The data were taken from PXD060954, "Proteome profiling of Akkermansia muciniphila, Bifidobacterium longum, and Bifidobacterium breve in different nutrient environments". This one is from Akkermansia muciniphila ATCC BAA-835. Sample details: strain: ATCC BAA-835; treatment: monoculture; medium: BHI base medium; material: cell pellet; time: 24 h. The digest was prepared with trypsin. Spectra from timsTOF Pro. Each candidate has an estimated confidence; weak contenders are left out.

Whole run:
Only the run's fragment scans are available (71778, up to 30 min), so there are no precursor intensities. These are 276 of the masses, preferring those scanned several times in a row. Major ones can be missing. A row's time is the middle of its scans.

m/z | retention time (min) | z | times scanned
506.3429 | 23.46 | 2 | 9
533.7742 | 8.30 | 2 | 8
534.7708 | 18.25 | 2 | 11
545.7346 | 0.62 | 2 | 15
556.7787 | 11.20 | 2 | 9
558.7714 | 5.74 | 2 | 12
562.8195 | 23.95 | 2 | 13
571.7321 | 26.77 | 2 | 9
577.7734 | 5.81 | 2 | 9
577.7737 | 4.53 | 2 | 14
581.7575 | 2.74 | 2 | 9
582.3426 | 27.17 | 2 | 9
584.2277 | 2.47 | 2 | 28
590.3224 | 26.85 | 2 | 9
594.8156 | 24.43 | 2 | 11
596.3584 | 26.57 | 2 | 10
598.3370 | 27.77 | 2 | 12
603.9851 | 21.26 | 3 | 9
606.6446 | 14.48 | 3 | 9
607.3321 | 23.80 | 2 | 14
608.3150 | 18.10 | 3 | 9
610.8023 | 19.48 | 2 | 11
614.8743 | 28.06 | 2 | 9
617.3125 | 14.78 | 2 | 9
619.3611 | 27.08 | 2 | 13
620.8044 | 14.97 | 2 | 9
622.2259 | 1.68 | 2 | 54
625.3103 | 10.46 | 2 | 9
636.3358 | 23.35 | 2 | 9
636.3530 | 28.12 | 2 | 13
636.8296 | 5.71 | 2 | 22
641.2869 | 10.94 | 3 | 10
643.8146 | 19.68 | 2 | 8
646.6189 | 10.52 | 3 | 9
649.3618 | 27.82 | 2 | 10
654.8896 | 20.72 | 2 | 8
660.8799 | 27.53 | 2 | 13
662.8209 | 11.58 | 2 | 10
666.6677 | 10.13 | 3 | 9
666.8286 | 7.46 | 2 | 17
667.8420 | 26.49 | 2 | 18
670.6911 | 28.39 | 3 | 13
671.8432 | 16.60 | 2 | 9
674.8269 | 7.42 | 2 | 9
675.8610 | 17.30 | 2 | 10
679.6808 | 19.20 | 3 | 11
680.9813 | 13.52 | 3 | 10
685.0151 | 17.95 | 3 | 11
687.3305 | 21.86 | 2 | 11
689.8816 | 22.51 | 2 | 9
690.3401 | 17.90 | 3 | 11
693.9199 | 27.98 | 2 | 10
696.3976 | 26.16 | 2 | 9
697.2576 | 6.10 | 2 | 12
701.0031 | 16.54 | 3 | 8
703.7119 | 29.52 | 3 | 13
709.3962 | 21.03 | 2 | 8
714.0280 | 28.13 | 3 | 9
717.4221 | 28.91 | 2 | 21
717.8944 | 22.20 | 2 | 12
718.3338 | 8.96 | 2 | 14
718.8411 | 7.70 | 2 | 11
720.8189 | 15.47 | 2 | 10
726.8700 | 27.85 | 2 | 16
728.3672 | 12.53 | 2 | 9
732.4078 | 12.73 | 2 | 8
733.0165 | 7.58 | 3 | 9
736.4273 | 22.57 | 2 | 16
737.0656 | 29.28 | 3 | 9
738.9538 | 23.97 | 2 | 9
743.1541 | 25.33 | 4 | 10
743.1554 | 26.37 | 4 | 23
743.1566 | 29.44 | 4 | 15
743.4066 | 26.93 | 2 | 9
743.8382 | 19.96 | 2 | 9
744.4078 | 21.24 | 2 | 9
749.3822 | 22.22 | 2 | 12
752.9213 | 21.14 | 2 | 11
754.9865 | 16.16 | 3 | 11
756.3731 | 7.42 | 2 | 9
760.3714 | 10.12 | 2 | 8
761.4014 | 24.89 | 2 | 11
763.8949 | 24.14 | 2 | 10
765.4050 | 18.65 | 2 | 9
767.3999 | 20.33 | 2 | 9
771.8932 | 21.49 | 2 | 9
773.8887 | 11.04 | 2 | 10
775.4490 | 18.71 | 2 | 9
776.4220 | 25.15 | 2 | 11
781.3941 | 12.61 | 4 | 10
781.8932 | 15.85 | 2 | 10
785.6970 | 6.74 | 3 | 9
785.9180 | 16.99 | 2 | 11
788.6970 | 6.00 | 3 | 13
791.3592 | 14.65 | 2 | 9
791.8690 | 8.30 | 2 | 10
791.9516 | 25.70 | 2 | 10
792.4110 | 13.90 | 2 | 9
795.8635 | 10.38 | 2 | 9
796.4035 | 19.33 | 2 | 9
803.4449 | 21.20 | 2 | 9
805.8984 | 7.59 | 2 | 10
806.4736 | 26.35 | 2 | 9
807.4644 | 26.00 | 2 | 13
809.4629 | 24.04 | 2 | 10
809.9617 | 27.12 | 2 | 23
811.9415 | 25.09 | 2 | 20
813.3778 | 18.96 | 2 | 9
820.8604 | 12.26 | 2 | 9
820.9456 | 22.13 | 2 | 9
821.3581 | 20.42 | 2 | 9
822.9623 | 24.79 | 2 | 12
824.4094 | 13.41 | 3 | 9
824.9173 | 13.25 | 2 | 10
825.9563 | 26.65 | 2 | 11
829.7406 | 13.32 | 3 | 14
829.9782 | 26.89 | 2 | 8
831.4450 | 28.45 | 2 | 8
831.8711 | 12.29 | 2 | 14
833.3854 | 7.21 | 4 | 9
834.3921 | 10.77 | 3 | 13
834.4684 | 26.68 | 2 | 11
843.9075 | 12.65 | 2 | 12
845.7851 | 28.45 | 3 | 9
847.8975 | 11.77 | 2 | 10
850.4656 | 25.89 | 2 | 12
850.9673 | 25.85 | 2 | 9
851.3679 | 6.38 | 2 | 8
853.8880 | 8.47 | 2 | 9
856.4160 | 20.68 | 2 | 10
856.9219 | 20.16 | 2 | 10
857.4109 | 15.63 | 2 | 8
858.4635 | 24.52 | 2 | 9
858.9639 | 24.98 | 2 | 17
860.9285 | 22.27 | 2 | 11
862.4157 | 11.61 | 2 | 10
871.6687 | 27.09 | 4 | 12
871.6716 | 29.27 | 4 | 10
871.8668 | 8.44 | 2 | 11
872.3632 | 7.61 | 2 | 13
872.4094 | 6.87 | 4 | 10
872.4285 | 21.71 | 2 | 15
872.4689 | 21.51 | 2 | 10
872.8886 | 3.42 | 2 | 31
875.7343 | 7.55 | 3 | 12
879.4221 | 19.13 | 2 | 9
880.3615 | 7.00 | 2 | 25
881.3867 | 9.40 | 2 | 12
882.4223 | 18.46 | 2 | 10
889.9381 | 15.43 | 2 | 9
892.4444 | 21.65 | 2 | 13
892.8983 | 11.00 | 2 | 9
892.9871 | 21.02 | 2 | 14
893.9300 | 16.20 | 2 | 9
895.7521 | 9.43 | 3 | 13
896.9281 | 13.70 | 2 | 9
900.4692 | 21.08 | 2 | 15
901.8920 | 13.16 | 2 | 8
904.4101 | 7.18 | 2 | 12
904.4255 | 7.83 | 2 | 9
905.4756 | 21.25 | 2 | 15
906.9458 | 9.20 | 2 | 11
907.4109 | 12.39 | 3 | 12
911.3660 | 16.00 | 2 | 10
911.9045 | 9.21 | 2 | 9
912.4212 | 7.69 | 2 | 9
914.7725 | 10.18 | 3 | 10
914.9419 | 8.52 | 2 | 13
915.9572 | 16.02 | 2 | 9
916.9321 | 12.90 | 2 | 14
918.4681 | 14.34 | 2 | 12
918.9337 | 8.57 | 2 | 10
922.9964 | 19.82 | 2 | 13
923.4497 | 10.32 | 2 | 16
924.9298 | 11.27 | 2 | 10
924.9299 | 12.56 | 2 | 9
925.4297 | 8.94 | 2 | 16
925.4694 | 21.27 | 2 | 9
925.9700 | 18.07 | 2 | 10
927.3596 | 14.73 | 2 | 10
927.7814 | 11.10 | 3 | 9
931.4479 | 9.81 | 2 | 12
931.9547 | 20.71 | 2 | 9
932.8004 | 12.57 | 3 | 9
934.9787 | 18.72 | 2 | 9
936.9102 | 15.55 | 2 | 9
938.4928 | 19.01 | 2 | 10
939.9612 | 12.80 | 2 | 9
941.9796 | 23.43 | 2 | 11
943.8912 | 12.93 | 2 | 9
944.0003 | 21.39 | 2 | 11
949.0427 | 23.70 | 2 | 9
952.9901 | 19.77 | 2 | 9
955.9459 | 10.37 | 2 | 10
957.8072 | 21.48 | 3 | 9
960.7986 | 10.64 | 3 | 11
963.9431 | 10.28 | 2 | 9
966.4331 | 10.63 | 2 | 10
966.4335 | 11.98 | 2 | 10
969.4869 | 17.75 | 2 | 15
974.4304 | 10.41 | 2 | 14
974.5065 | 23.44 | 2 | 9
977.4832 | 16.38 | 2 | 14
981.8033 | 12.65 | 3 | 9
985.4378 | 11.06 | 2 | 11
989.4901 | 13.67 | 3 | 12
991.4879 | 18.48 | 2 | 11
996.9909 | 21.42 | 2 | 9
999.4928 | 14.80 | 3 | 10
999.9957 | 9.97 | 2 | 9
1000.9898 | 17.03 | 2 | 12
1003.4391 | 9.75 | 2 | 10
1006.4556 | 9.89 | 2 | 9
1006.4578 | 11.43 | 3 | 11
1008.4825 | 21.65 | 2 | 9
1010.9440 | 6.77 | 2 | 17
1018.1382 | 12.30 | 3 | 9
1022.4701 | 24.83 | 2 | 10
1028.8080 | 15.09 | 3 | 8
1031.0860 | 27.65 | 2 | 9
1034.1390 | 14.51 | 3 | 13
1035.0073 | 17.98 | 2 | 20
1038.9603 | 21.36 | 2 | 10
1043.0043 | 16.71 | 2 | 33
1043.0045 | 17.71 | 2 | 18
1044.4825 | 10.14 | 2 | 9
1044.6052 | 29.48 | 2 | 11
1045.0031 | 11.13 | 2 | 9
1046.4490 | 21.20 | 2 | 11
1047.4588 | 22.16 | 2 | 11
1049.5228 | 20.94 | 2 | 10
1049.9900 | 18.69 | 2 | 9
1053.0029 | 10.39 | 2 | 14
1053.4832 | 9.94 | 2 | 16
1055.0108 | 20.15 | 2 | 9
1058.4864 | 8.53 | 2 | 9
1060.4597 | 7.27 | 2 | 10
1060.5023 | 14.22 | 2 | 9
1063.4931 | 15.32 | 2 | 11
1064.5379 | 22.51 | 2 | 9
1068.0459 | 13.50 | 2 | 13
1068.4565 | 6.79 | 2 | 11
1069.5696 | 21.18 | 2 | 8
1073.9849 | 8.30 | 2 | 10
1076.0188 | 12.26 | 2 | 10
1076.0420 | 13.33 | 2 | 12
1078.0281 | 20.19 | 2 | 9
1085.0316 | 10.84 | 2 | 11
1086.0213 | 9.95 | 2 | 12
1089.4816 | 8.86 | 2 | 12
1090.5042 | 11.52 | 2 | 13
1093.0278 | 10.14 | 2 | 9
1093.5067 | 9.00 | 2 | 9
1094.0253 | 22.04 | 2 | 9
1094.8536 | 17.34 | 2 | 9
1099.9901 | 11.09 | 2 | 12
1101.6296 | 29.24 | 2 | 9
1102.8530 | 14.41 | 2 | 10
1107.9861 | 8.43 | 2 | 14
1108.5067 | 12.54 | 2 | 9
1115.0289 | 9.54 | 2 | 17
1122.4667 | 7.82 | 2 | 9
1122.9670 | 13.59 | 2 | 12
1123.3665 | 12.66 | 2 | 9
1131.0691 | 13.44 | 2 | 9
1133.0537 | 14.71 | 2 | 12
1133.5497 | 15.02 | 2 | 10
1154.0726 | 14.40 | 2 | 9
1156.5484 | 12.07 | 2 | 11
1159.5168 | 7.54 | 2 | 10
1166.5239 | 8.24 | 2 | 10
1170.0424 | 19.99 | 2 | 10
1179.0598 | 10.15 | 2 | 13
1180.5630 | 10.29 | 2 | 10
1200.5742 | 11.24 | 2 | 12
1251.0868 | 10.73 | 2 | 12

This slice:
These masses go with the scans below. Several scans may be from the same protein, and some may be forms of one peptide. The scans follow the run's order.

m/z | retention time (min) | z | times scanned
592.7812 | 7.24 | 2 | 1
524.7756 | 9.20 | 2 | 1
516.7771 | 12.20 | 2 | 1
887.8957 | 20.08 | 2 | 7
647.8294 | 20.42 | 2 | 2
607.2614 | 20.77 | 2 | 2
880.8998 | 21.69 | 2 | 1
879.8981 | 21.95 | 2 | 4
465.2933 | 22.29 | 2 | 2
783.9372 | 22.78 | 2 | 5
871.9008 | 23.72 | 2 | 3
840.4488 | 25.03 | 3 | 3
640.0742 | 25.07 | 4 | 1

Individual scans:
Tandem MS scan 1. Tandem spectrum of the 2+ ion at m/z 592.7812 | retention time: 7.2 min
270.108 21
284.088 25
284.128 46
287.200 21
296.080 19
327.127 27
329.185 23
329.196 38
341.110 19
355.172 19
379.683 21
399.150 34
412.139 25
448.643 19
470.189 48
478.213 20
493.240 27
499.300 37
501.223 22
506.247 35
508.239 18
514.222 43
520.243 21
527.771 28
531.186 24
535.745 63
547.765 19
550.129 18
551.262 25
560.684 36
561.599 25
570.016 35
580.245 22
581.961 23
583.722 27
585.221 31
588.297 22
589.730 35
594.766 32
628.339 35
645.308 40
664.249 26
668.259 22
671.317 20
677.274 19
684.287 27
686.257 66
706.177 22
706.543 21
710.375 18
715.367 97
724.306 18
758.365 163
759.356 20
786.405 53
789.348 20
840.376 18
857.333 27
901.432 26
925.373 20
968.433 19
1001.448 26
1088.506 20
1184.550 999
Peak assignments: [(499.30, "y4"), (628.34, "y5"), (715.37, "y6"), (786.41, "y7"), (901.43, "y8"), (284.13, "b3"), (399.15, "b4"), (470.19, "b5"), (686.26, "b7"), (535.75, "y10-NH3^2"), (668.26, "b7-H2O"), (1184.55, "parent")]
Candidates: {"PGEDASEPVQR": "secure, 99%"}

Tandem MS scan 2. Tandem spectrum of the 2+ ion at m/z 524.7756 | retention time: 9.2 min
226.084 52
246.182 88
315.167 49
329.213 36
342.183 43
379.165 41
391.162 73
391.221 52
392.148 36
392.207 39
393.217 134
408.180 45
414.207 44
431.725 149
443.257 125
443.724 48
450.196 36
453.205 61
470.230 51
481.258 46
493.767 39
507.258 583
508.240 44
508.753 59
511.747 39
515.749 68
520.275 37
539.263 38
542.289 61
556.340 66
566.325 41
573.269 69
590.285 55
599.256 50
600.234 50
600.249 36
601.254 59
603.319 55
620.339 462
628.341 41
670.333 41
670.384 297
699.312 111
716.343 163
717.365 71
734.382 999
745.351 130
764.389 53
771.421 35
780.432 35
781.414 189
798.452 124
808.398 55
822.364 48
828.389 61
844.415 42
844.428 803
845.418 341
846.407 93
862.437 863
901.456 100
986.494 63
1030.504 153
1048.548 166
Peak assignments: [(246.18, "y2"), (393.22, "y3"), (507.26, "y4"), (620.34, "y5"), (734.38, "y6"), (862.44, "y7"), (431.73, "y7^2"), (481.26, "y8^2"), (315.17, "b3"), (542.29, "b5"), (443.26, "y4-CH4SO"), (556.34, "y5-CH4SO"), (603.32, "y5-NH3"), (670.38, "y6-CH4SO"), (717.37, "y6-NH3"), (845.42, "y7-NH3"), (1048.55, "parent")]
Candidates: {"SVQNLNM[Oxidation]VK": "secure, 99%"}

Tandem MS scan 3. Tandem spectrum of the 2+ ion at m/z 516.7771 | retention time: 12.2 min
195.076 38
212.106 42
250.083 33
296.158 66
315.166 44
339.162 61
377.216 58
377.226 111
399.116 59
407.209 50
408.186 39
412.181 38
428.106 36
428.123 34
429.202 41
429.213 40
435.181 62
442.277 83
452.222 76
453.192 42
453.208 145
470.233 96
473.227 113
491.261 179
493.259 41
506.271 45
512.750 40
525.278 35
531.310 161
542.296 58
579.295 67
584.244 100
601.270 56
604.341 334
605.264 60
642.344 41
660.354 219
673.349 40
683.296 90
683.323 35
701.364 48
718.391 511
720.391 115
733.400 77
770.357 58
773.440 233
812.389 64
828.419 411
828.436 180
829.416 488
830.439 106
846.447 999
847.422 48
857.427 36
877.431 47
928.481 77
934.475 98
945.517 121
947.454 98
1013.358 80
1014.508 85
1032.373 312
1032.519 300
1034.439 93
Relative to scan 2, the neutral mass is about 16.00 Da lighter. Shared peaks include that scan's b3 and b5. Moved by the same mass: that scan's y3 to 377.23, y4 to 491.26, y5 to 604.34, y6 to 718.39, y7 to 846.45.
Peak assignments: [(377.23, "y3"), (491.26, "y4"), (604.34, "y5"), (718.39, "y6"), (846.45, "y7"), (945.52, "y8"), (315.17, "b3"), (429.21, "b4"), (542.30, "b5"), (701.36, "y6-NH3"), (829.42, "y7-NH3"), (928.48, "y8-NH3"), (412.18, "b4-NH3"), (770.36, "b7-NH3"), (470.23, "internal-QNLN")]
Candidates: {"SVQNLNMVK": "secure, 99%"}

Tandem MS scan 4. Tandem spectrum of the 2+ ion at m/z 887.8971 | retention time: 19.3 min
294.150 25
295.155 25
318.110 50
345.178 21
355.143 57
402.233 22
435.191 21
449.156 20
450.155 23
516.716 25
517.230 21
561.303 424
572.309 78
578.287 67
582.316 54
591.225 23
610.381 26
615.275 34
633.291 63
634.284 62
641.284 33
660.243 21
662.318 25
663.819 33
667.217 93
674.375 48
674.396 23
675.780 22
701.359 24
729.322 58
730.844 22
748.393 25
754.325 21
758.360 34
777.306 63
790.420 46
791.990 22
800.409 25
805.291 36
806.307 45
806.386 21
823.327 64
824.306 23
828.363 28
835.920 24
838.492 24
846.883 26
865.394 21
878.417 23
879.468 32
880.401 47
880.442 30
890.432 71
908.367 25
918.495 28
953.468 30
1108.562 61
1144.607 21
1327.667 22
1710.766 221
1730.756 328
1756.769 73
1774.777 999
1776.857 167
Peak assignments: [(294.15, "y2"), (561.30, "y5"), (674.40, "y6"), (1108.56, "y10"), (663.82, "y12^2"), (318.11, "b3"), (449.16, "b4"), (667.22, "b6"), (823.33, "b8"), (660.24, "b7-CH4SO"), (805.29, "b8-H2O"), (1774.78, "parent")]
Candidates: {"EMGMM[Oxidation]AGVYDIPGIM[Oxidation]K": "probable, 90%"}

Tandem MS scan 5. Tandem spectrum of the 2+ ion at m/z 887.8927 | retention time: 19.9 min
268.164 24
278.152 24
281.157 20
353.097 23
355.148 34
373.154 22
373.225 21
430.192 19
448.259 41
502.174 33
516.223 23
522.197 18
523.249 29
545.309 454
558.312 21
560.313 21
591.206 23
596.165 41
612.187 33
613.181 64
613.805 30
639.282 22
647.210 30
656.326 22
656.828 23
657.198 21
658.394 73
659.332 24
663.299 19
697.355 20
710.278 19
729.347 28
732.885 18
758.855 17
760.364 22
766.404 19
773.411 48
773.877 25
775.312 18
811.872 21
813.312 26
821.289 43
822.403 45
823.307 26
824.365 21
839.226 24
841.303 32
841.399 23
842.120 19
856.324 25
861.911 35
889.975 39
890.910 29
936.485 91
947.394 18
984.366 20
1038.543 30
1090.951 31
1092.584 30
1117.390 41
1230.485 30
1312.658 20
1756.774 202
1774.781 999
Peak assignments: [(278.15, "y2"), (448.26, "y4"), (545.31, "y5"), (658.39, "y6"), (773.41, "y7"), (936.49, "y8"), (1092.58, "y10"), (729.35, "y13^2"), (612.19, "b5"), (1117.39, "b10"), (1230.49, "b11"), (373.23, "y3-H2O"), (775.31, "b8-CH4SO"), (821.29, "b8-H2O"), (984.37, "b9-H2O"), (1774.78, "parent"), (268.16, "internal-IPG")]
Candidates: {"EMGM[Oxidation]M[Oxidation]AGVYDIPGIMK": "probable, 90%", "EM[Oxidation]GMM[Oxidation]AGVYDIPGIMK": "outside chance, 5%"}
The doubt is over which residue is modified.

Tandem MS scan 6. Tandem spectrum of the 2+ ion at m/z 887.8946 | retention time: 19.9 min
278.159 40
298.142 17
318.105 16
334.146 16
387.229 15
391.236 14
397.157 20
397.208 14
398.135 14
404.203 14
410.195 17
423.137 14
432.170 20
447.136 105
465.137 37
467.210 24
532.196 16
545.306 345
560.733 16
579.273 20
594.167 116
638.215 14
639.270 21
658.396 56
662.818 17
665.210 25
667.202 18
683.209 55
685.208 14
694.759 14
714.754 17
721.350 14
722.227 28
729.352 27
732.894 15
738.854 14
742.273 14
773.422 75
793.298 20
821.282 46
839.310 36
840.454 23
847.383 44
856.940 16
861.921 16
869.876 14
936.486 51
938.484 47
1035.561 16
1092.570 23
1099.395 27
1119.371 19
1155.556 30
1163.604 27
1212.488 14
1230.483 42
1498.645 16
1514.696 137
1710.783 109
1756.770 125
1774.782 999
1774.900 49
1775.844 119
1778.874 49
Same precursor as scan 5 and at about the same time. Shared peaks include that scan's b11, y5, y6, y7, y8, y10 and y13^2.
Peak assignments: [(391.24, "y3"), (545.31, "y5"), (658.40, "y6"), (773.42, "y7"), (936.49, "y8"), (1035.56, "y9"), (1092.57, "y10"), (1163.60, "y11"), (729.35, "y13^2"), (1514.70, "y14"), (683.21, "b6"), (839.31, "b8"), (1230.48, "b11"), (447.14, "b4-H2O"), (594.17, "b5-H2O"), (665.21, "b6-H2O"), (722.23, "b7-H2O"), (1099.40, "b10-H2O"), (1212.49, "b11-H2O"), (1774.78, "parent"), (423.14, "internal-GM[Oxidation]M[Oxidation]A")]
Candidates: {"EMGM[Oxidation]M[Oxidation]AGVYDIPGIMK": "probable, 90%", "EM[Oxidation]GMM[Oxidation]AGVYDIPGIMK": "outside chance, 5%"}
The doubt is over which residue is modified.

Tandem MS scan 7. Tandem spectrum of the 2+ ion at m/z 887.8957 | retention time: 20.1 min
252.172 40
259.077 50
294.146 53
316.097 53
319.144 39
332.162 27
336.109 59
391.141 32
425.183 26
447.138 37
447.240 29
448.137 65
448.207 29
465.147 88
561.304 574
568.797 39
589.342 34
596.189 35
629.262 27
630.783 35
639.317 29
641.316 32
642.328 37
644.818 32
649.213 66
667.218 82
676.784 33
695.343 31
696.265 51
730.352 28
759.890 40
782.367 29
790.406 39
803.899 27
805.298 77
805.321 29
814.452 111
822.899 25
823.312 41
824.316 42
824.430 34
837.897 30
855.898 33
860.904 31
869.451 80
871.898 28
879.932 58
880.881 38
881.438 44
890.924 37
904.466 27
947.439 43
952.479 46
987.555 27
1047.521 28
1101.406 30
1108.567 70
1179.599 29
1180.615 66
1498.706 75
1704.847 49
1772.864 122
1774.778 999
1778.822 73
The same precursor as scan 4. A modification may sit on another residue here, which would move the fragments between the two sites. Recurring here: that scan's b6, b8, y2, y5 and y10.
Peak assignments: [(294.15, "y2"), (561.30, "y5"), (952.48, "y8"), (1108.57, "y10"), (1179.60, "y11"), (1498.71, "y14"), (465.15, "b4"), (596.19, "b5"), (667.22, "b6"), (823.31, "b8"), (1101.41, "b10"), (987.56, "y9-CH4SO"), (259.08, "b2-H2O"), (316.10, "b3-H2O"), (447.14, "b4-H2O"), (649.21, "b6-H2O"), (805.30, "b8-H2O"), (855.90, "parent-CH4SO^2"), (1774.78, "parent"), (824.32, "b8 isotope")]
Candidates: {"EM[Oxidation]GMMAGVYDIPGIM[Oxidation]K": "secure, 98%"}

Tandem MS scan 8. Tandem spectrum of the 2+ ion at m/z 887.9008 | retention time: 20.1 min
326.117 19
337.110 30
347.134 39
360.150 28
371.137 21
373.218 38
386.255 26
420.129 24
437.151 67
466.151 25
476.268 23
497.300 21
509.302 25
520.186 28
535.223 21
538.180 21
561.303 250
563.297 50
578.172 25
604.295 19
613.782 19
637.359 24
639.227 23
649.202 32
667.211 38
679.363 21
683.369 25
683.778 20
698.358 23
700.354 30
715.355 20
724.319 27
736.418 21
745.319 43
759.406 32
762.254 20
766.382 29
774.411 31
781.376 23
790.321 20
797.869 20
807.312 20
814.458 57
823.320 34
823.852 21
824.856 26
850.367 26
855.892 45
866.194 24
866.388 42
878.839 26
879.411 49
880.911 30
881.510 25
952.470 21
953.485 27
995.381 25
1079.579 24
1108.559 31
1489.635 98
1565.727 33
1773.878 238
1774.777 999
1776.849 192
Peak assignments: [(561.30, "y5"), (952.47, "y8"), (1108.56, "y10"), (667.21, "b6"), (823.32, "b8"), (497.30, "y5-CH4SO"), (578.17, "b5-H2O"), (649.20, "b6-H2O"), (639.23, "a6"), (855.89, "parent-CH4SO^2"), (1774.78, "parent")]
Candidates: {"EMGMM[Oxidation]AGVYDIPGIM[Oxidation]K": "outside chance, 35%", "EMGM[Oxidation]MAGVYDIPGIM[Oxidation]K": "outside chance, 15%", "EM[Oxidation]GMMAGVYDIPGIM[Oxidation]K": "outside chance, 10%", "none of these": "uncertain, 40%"}
The doubt is over which residue is modified.

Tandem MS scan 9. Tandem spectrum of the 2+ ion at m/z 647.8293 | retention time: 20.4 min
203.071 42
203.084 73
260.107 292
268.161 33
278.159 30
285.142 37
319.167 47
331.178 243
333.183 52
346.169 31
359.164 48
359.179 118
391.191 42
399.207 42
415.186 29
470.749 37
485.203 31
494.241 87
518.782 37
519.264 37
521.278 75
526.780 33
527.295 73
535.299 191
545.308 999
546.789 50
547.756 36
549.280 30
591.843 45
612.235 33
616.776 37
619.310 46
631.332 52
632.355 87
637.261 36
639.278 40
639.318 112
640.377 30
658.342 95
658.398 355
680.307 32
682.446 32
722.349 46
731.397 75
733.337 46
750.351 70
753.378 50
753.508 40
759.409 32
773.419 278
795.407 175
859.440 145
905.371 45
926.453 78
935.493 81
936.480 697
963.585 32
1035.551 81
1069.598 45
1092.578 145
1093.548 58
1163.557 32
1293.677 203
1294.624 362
Relative to scan 5, this peptide measures about 480.13 Da lighter. The peaks in common include that scan's y5, y6, y7, y8 and y10. Moved by the same mass: scan 5's b10 to 637.26 (b6 here), b11 to 750.35 (b7 here).
Peak assignments: [(545.31, "y5"), (658.40, "y6"), (773.42, "y7"), (936.48, "y8"), (1035.55, "y9"), (1092.58, "y10"), (546.79, "y10^2"), (203.08, "b2"), (260.11, "b3"), (359.18, "b4"), (637.26, "b6"), (750.35, "b7"), (331.18, "a4"), (722.35, "a7"), (639.32, "parent-NH3^2"), (399.21, "internal-PGIM")]
Candidates: {"MAGVYDIPGIMK": "secure, 99%"}

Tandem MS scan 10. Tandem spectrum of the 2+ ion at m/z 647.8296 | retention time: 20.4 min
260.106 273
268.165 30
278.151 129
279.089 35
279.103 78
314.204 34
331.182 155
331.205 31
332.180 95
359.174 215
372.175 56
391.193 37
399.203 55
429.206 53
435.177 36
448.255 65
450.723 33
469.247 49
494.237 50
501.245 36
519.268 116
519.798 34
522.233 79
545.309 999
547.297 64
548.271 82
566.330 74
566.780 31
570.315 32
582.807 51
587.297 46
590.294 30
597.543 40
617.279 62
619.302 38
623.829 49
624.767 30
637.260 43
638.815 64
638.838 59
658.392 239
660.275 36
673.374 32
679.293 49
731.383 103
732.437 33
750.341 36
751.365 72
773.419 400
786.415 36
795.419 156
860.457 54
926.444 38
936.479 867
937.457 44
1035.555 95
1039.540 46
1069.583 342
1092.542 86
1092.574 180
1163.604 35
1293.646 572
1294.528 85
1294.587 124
Same precursor as scan 9 and at about the same time. Shared peaks include that scan's b6, b7, y5, y6, y7, y8, y9 and y10.
Peak assignments: [(278.15, "y2"), (448.26, "y4"), (545.31, "y5"), (658.39, "y6"), (773.42, "y7"), (936.48, "y8"), (1035.56, "y9"), (1092.57, "y10"), (1163.60, "y11"), (260.11, "b3"), (359.17, "b4"), (522.23, "b5"), (637.26, "b6"), (750.34, "b7"), (494.24, "a5"), (638.82, "parent-H2O^2"), (268.17, "internal-IPG"), (391.19, "internal-AGVY"), (399.20, "internal-PGIM")]
Candidates: {"MAGVYDIPGIMK": "secure, 99%"}

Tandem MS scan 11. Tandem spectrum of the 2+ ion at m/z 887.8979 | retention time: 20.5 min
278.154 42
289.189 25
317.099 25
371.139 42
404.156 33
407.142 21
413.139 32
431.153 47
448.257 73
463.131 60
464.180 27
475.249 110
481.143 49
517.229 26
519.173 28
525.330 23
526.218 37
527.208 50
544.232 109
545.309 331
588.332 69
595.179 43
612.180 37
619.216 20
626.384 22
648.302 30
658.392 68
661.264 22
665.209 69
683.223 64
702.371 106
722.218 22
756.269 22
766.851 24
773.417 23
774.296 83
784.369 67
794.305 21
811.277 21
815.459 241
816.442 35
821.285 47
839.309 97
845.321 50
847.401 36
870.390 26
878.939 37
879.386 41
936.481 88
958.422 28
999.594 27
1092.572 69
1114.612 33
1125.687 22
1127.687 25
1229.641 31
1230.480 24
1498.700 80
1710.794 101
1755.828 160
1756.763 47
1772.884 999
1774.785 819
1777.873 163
The same precursor as scan 6. A modification may sit on another residue here, which would move the fragments between the two sites. Shared peaks include scan 6's b6, b8, b11, y5, y6, y7, y8 and y10.
Peak assignments: [(278.15, "y2"), (448.26, "y4"), (545.31, "y5"), (658.39, "y6"), (773.42, "y7"), (936.48, "y8"), (1092.57, "y10"), (1498.70, "y14"), (481.14, "b4"), (612.18, "b5"), (683.22, "b6"), (839.31, "b8"), (1230.48, "b11"), (463.13, "b4-H2O"), (619.22, "b6-CH4SO"), (665.21, "b6-H2O"), (722.22, "b7-H2O"), (821.29, "b8-H2O"), (879.39, "parent-NH3^2"), (1774.79, "parent"), (407.14, "internal-GM[Oxidation]MA")]
Candidates: {"EM[Oxidation]GM[Oxidation]MAGVYDIPGIMK": "secure, 98%"}
Another precursor seems to contribute: NSDNIDDAILNIGEAAK (2+, m/z 886.94): b4 431.15, y5 475.25, b5 544.23, y6 588.33, y7 702.37, y8 815.46, b8 845.32, y11 1114.61

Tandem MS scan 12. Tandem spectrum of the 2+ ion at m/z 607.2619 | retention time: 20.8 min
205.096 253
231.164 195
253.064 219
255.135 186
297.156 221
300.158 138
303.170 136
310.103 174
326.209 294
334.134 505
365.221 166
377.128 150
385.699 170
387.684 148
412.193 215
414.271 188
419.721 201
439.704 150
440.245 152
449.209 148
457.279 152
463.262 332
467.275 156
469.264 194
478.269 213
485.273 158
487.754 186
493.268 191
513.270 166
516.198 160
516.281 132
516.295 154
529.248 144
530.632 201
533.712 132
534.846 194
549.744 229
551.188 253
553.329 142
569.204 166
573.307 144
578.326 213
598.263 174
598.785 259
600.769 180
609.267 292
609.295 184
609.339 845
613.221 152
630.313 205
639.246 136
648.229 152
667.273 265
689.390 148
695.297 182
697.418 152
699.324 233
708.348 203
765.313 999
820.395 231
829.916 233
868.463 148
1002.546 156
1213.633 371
Peak assignments: [(449.21, "y4"), (569.20, "b5"), (765.31, "b7"), (377.13, "b3-H2O"), (551.19, "b5-H2O"), (598.26, "parent-H2O^2")]
Candidates: {"C[Carbamidomethyl]SFSSPVIDAM": "uncertain, 50%", "none of these": "uncertain, 50%"}

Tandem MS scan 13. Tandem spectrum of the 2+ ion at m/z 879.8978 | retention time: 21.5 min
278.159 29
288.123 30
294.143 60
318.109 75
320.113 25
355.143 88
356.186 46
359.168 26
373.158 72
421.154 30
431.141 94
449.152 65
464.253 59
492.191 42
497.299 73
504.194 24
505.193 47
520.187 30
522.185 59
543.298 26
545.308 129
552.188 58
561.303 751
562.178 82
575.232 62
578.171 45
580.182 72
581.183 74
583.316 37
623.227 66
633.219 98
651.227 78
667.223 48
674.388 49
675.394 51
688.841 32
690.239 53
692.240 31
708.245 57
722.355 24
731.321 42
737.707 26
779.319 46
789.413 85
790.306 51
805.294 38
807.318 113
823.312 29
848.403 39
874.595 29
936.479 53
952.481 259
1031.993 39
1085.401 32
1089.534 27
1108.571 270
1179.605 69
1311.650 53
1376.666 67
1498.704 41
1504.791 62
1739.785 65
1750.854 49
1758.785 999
Relative to scan 7, the neutral mass is about 16.00 Da lighter. Shared peaks include scan 7's y2, y5, y8, y10, y11 and y14. Shifted by that mass: scan 7's b4 to 449.15, b5 to 580.18, b6 to 651.23, b8 to 807.32, b10 to 1085.40.
Peak assignments: [(294.14, "y2"), (464.25, "y4"), (561.30, "y5"), (674.39, "y6"), (789.41, "y7"), (952.48, "y8"), (1108.57, "y10"), (1179.61, "y11"), (1498.70, "y14"), (318.11, "b3"), (449.15, "b4"), (580.18, "b5"), (651.23, "b6"), (708.25, "b7"), (807.32, "b8"), (1085.40, "b10"), (431.14, "b4-H2O"), (562.18, "b5-H2O"), (633.22, "b6-H2O"), (690.24, "b7-H2O"), (421.15, "a4"), (779.32, "a8"), (1758.79, "parent")]
Candidates: {"EMGMMAGVYDIPGIM[Oxidation]K": "secure, 99%"}

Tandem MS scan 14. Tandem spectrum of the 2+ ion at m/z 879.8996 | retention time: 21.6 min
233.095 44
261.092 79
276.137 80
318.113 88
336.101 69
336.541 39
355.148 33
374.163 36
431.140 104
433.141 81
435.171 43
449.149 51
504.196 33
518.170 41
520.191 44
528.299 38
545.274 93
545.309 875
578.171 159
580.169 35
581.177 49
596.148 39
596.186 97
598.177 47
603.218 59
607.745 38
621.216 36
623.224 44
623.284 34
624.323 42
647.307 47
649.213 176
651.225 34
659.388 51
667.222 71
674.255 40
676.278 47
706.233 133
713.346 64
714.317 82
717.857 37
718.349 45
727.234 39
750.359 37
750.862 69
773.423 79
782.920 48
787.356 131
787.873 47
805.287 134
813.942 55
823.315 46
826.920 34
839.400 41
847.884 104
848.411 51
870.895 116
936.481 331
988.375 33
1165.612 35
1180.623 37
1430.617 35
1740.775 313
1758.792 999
Compared with scan 5, this peptide measures about 15.99 Da lighter. The peaks in common include that scan's y5, y7 and y8. Shifted by that mass: that scan's b5 to 596.19.
Peak assignments: [(545.31, "y5"), (773.42, "y7"), (936.48, "y8"), (261.09, "b2"), (318.11, "b3"), (449.15, "b4"), (596.19, "b5"), (667.22, "b6"), (823.32, "b8"), (647.31, "y12-NH3^2"), (431.14, "b4-H2O"), (578.17, "b5-H2O"), (649.21, "b6-H2O"), (706.23, "b7-H2O"), (233.10, "a2"), (870.90, "parent-H2O^2"), (1758.79, "parent"), (336.10, "internal-GMM[Oxidation]")]
Candidates: {"EMGMM[Oxidation]AGVYDIPGIMK": "secure, 99%"}

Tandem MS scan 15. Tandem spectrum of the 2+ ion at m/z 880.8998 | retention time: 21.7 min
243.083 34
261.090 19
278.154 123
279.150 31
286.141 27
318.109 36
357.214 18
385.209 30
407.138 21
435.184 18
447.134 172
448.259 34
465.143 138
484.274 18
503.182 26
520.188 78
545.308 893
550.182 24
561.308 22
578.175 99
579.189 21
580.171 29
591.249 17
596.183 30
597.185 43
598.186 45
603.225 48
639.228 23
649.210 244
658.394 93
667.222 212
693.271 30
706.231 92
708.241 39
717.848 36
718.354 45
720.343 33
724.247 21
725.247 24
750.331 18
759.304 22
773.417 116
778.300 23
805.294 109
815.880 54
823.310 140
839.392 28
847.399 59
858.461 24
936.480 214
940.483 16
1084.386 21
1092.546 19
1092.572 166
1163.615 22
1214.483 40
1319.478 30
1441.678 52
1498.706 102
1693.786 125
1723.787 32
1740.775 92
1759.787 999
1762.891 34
Peak assignments: [(278.15, "y2"), (448.26, "y4"), (545.31, "y5"), (658.39, "y6"), (773.42, "y7"), (936.48, "y8"), (1092.57, "y10"), (1163.62, "y11"), (1441.68, "y13"), (1498.71, "y14"), (261.09, "b2"), (318.11, "b3"), (465.14, "b4"), (596.18, "b5"), (667.22, "b6"), (724.25, "b7"), (823.31, "b8"), (1214.48, "b11"), (243.08, "b2-H2O"), (447.13, "b4-H2O"), (578.18, "b5-H2O"), (603.23, "b6-CH4SO"), (649.21, "b6-H2O"), (706.23, "b7-H2O"), (805.29, "b8-H2O"), (639.23, "a6"), (407.14, "internal-GM[Oxidation]MA"), (435.18, "internal-GVYD"), (597.19, "b5 isotope"), (598.19, "b5 2nd isotope"), (725.25, "b7 isotope")]
Candidates: {"EMGM[Oxidation]MAGVYDIPGIMK isolated at M+2": "secure, 98%"}

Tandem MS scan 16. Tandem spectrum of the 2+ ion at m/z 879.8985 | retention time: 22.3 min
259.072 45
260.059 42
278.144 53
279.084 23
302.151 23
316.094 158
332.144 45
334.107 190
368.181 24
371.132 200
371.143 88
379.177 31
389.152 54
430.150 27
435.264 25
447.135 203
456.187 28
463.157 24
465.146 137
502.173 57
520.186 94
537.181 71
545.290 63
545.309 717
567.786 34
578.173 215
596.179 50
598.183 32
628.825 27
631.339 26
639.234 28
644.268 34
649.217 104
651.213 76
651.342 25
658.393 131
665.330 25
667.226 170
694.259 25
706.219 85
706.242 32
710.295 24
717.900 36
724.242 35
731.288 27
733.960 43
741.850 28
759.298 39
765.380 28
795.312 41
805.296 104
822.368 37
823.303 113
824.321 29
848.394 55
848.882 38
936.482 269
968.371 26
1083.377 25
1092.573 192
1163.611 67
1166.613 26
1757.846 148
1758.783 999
The same precursor as scan 14. A modification may sit on another residue here, which would move the fragments between the two sites. The peaks in common include that scan's b5, b6, b8, y5 and y8.
Peak assignments: [(545.31, "y5"), (658.39, "y6"), (936.48, "y8"), (1092.57, "y10"), (1163.61, "y11"), (741.85, "y14^2"), (334.11, "b3"), (465.15, "b4"), (596.18, "b5"), (667.23, "b6"), (724.24, "b7"), (823.30, "b8"), (259.07, "b2-H2O"), (316.09, "b3-H2O"), (447.14, "b4-H2O"), (578.17, "b5-H2O"), (649.22, "b6-H2O"), (706.24, "b7-H2O"), (805.30, "b8-H2O"), (968.37, "b9-H2O"), (1083.38, "b10-H2O"), (795.31, "a8"), (1758.78, "parent"), (302.15, "internal-GIM")]
Candidates: {"EM[Oxidation]GMMAGVYDIPGIMK": "secure, 99%"}

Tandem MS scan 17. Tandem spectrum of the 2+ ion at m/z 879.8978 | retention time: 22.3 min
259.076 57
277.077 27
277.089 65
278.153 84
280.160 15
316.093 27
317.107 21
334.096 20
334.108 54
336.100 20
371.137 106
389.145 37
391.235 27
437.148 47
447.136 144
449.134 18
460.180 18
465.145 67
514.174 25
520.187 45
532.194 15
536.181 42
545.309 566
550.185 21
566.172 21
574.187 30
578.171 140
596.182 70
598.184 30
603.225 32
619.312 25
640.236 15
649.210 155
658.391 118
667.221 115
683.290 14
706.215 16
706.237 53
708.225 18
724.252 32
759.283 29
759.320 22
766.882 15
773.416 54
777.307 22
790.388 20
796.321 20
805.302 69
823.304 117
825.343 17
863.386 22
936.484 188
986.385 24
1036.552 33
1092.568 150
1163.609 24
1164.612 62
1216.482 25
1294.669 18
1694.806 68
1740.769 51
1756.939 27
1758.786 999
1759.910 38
Same precursor as scan 16 and at about the same time. Recurring here: that scan's b6, b7, b8, y5, y6, y8, y10 and y11.
Peak assignments: [(278.15, "y2"), (391.24, "y3"), (545.31, "y5"), (658.39, "y6"), (773.42, "y7"), (936.48, "y8"), (1092.57, "y10"), (1163.61, "y11"), (1294.67, "y12"), (277.09, "b2"), (334.11, "b3"), (465.15, "b4"), (596.18, "b5"), (667.22, "b6"), (724.25, "b7"), (823.30, "b8"), (986.39, "b9"), (259.08, "b2-H2O"), (316.09, "b3-H2O"), (447.14, "b4-H2O"), (578.17, "b5-H2O"), (603.23, "b6-CH4SO"), (649.21, "b6-H2O"), (706.24, "b7-H2O"), (805.30, "b8-H2O"), (437.15, "a4"), (1758.79, "parent"), (336.10, "internal-M[Oxidation]GM")]
Candidates: {"EM[Oxidation]GMMAGVYDIPGIMK": "secure, 98%"}

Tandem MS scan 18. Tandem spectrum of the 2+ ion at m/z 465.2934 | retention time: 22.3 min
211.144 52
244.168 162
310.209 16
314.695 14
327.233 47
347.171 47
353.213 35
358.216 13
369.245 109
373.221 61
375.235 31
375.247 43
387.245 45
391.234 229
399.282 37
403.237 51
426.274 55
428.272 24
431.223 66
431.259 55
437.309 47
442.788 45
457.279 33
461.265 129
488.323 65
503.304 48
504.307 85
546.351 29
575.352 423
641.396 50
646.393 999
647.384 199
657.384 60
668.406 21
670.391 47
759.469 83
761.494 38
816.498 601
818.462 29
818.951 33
Peak assignments: [(244.17, "y2"), (391.23, "y3"), (575.35, "y5"), (646.39, "y6"), (759.47, "y7"), (816.50, "y8"), (426.27, "b5"), (373.22, "y3-H2O"), (668.41, "b7-H2O"), (403.24, "internal-AALF")]
Candidates: {"LGIAALFPK": "secure, 99%"}

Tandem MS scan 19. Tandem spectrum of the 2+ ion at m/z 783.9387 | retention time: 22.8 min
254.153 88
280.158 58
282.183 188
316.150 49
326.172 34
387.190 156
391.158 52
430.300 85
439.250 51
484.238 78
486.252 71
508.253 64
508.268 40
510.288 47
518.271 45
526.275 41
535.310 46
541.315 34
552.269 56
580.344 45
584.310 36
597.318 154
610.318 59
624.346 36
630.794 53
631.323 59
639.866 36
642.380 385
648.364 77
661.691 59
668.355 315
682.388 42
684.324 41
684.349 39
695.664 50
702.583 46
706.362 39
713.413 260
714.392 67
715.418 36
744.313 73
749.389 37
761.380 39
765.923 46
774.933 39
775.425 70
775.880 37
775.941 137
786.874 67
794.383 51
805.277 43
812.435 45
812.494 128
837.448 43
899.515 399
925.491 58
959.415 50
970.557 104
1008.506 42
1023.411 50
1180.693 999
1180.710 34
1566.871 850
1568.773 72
Peak assignments: [(430.30, "y4"), (642.38, "y6"), (713.41, "y7"), (812.49, "y8"), (899.52, "y9"), (970.56, "y10"), (1180.69, "y12"), (648.36, "y13^2"), (387.19, "b4"), (484.24, "b5"), (597.32, "b6"), (668.36, "b7"), (925.49, "b10"), (254.15, "b3-H2O"), (774.93, "parent-H2O^2"), (775.43, "parent-NH3^2"), (1566.87, "parent"), (282.18, "internal-PLA"), (316.15, "internal-SLD"), (326.17, "internal-LDP")]
Candidates: {"ASLDPLASVAPDLVAK": "secure, 99%"}

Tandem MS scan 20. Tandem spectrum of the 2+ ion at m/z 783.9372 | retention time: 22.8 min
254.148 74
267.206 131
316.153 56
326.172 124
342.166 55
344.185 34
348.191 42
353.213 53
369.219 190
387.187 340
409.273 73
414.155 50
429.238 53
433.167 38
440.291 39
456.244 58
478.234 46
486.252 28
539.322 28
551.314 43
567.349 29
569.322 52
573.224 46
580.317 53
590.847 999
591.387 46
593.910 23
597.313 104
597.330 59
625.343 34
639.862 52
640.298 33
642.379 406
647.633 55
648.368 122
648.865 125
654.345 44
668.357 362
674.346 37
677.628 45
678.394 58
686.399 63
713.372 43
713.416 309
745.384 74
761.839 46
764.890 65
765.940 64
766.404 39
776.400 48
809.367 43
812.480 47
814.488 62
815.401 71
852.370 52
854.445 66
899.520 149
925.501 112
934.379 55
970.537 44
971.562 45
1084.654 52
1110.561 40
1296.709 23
Same precursor as scan 19 and at about the same time. Recurring here: scan 19's b6, b7, b10, y6, y7, y8, y9 and y13^2.
Peak assignments: [(642.38, "y6"), (713.42, "y7"), (812.48, "y8"), (899.52, "y9"), (590.85, "y12^2"), (648.37, "y13^2"), (387.19, "b4"), (597.33, "b6"), (668.36, "b7"), (854.45, "b9"), (925.50, "b10"), (639.86, "y13-NH3^2"), (254.15, "b3-H2O"), (326.17, "internal-LDP"), (648.87, "y13^2 isotope")]
Candidates: {"ASLDPLASVAPDLVAK": "probable, 90%"}

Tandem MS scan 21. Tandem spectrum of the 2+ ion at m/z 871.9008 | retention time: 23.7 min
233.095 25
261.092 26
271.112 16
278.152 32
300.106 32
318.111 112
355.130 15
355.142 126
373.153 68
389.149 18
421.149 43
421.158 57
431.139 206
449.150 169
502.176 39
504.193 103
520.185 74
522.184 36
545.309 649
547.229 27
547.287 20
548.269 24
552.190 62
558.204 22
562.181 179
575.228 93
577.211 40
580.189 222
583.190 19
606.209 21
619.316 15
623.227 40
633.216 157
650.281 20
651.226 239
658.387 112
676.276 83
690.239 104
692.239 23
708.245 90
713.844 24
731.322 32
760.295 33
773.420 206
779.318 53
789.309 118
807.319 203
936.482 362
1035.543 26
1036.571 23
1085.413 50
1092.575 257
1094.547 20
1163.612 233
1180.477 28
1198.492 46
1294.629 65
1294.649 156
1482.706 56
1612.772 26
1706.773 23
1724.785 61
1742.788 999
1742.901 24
Compared with scan 13, the neutral mass is about 15.99 Da lighter. Shared peaks include scan 13's b3, b4, b5, b6, b7, b8 and b10. Moved by the same mass: that scan's y2 to 278.15, y5 to 545.31, y6 to 658.39, y7 to 773.42, y8 to 936.48.
Peak assignments: [(278.15, "y2"), (545.31, "y5"), (658.39, "y6"), (773.42, "y7"), (936.48, "y8"), (1035.54, "y9"), (1092.58, "y10"), (1163.61, "y11"), (1294.65, "y12"), (1482.71, "y14"), (261.09, "b2"), (318.11, "b3"), (449.15, "b4"), (580.19, "b5"), (651.23, "b6"), (708.25, "b7"), (807.32, "b8"), (1085.41, "b10"), (1198.49, "b11"), (431.14, "b4-H2O"), (562.18, "b5-H2O"), (633.22, "b6-H2O"), (690.24, "b7-H2O"), (789.31, "b8-H2O"), (1180.48, "b11-H2O"), (233.10, "a2"), (421.16, "a4"), (779.32, "a8"), (1742.79, "parent")]
Candidates: {"EMGMMAGVYDIPGIMK": "secure, 99%"}

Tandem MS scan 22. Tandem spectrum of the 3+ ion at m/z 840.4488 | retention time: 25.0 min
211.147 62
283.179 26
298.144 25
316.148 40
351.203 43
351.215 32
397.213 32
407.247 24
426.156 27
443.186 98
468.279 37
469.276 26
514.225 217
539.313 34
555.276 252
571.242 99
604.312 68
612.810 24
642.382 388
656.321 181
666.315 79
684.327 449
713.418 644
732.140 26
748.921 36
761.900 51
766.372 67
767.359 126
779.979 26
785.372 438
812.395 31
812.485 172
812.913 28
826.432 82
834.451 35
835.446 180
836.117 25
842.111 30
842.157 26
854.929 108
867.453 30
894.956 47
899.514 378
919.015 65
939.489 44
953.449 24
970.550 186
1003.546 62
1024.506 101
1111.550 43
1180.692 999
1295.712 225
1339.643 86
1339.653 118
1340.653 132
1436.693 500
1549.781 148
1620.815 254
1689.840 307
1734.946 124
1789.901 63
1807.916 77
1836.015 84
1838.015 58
Relative to scan 19, the neutral mass is about 952.46 Da heavier. The peaks in common include scan 19's y6, y7, y8, y9, y10 and y12. Shifted by that mass: that scan's b4 to 1339.65 (b15 here), b5 to 1436.69 (b16 here), b6 to 1549.78 (b17 here), b7 to 1620.82 (b18 here).
Peak assignments: [(642.38, "y6"), (713.42, "y7"), (812.49, "y8"), (899.51, "y9"), (970.55, "y10"), (1180.69, "y12"), (1295.71, "y13"), (1734.95, "y18"), (1836.02, "y19"), (1003.55, "y21^2"), (443.19, "b5"), (514.23, "b6"), (571.24, "b7"), (684.33, "b8"), (785.37, "b9"), (1024.51, "b12"), (1111.55, "b13"), (1339.65, "b15"), (1436.69, "b16"), (1549.78, "b17"), (1620.82, "b18"), (426.16, "b5-NH3"), (666.32, "b8-H2O"), (767.36, "b9-H2O"), (1689.84, "b19-H2O"), (1789.90, "b20-NH3"), (834.45, "parent-H2O^3"), (316.15, "internal-SLD"), (468.28, "internal-PLASV"), (539.31, "internal-PLASVA"), (555.28, "internal-PAASLD"), (1340.65, "b15 isotope")]
Candidates: {"AGQDAAGLTPAASLDPLASVAPDLVAK": "secure, 99%"}

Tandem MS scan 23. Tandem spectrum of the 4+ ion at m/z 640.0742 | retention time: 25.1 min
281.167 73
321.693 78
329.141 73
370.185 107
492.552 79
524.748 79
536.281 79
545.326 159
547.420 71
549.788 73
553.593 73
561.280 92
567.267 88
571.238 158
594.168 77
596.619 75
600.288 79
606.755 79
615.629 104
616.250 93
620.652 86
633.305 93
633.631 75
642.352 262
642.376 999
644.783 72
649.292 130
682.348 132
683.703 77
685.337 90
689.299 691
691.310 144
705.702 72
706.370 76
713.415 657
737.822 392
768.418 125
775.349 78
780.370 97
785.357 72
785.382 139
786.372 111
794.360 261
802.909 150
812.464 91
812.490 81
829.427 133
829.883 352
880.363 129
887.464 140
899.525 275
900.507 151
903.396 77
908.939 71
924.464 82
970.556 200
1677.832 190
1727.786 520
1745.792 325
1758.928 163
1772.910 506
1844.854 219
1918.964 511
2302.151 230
Peak assignments: [(545.33, "y5"), (642.38, "y6"), (321.69, "y6^2"), (713.42, "y7"), (812.49, "y8"), (899.53, "y9"), (970.56, "y10"), (802.91, "y16^2"), (1772.91, "y18"), (571.24, "b7"), (785.38, "b9"), (1745.79, "b19"), (1844.85, "b20"), (829.43, "y17-H2O^2"), (1727.79, "b19-H2O")]
Candidates: {"AGQDAAGLTPAASLDPLASVAPDLVAK with a calcium ion in place of two protons (+37.947 Da) (unlocalised)": "uncertain, 40%", "none of these": "uncertain, 60%"}

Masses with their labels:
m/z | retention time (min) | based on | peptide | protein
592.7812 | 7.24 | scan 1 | PGEDASEPVQR | Uncharacterized protein (B2UNY1)
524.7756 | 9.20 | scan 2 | SVQNLNM[Oxidation]VK | Uncharacterized protein (B2UNY1)
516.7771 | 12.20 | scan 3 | SVQNLNMVK | Uncharacterized protein (B2UNY1)
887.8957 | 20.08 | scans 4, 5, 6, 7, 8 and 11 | EM[Oxidation]GMMAGVYDIPGIM[Oxidation]K | Uncharacterized protein (B2UNY1)
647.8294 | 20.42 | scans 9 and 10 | MAGVYDIPGIMK | Uncharacterized protein (B2UNY1)
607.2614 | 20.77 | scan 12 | C[Carbamidomethyl]SFSSPVIDAM (only a guess) | Uncharacterized protein (B2UNY1), if the peptide is right
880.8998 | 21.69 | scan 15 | EMGM[Oxidation]MAGVYDIPGIMK isolated at M+2 | Uncharacterized protein (B2UNY1)
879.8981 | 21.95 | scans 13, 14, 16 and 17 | EMGMMAGVYDIPGIM[Oxidation]K | Uncharacterized protein (B2UNY1)
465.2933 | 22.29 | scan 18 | LGIAALFPK | Uncharacterized protein (B2UNY1)
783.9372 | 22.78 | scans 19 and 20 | ASLDPLASVAPDLVAK | Uncharacterized protein (B2UNY1)
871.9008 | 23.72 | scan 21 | EMGMMAGVYDIPGIMK | Uncharacterized protein (B2UNY1)
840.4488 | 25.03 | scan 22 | AGQDAAGLTPAASLDPLASVAPDLVAK | Uncharacterized protein (B2UNY1)
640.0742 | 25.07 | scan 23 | AGQDAAGLTPAASLDPLASVAPDLVAK with a calcium ion in place of two protons (+37.947 Da) (unlocalised) (only a guess) | Uncharacterized protein (B2UNY1), if the peptide is right

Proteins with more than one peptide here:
- Scans 1, 2, 3, 4, 5, 6, 7, 9, 10, 11, 13, 14, 15, 16, 17, 18, 19, 20, 21 and 22: 7 peptides of Uncharacterized protein (Amuc_0513, B2UNY1). These scans cover residues 32-58, 63-96 and 114-124 of its 733 residues. Scans 8, 12 and 23 may belong here too.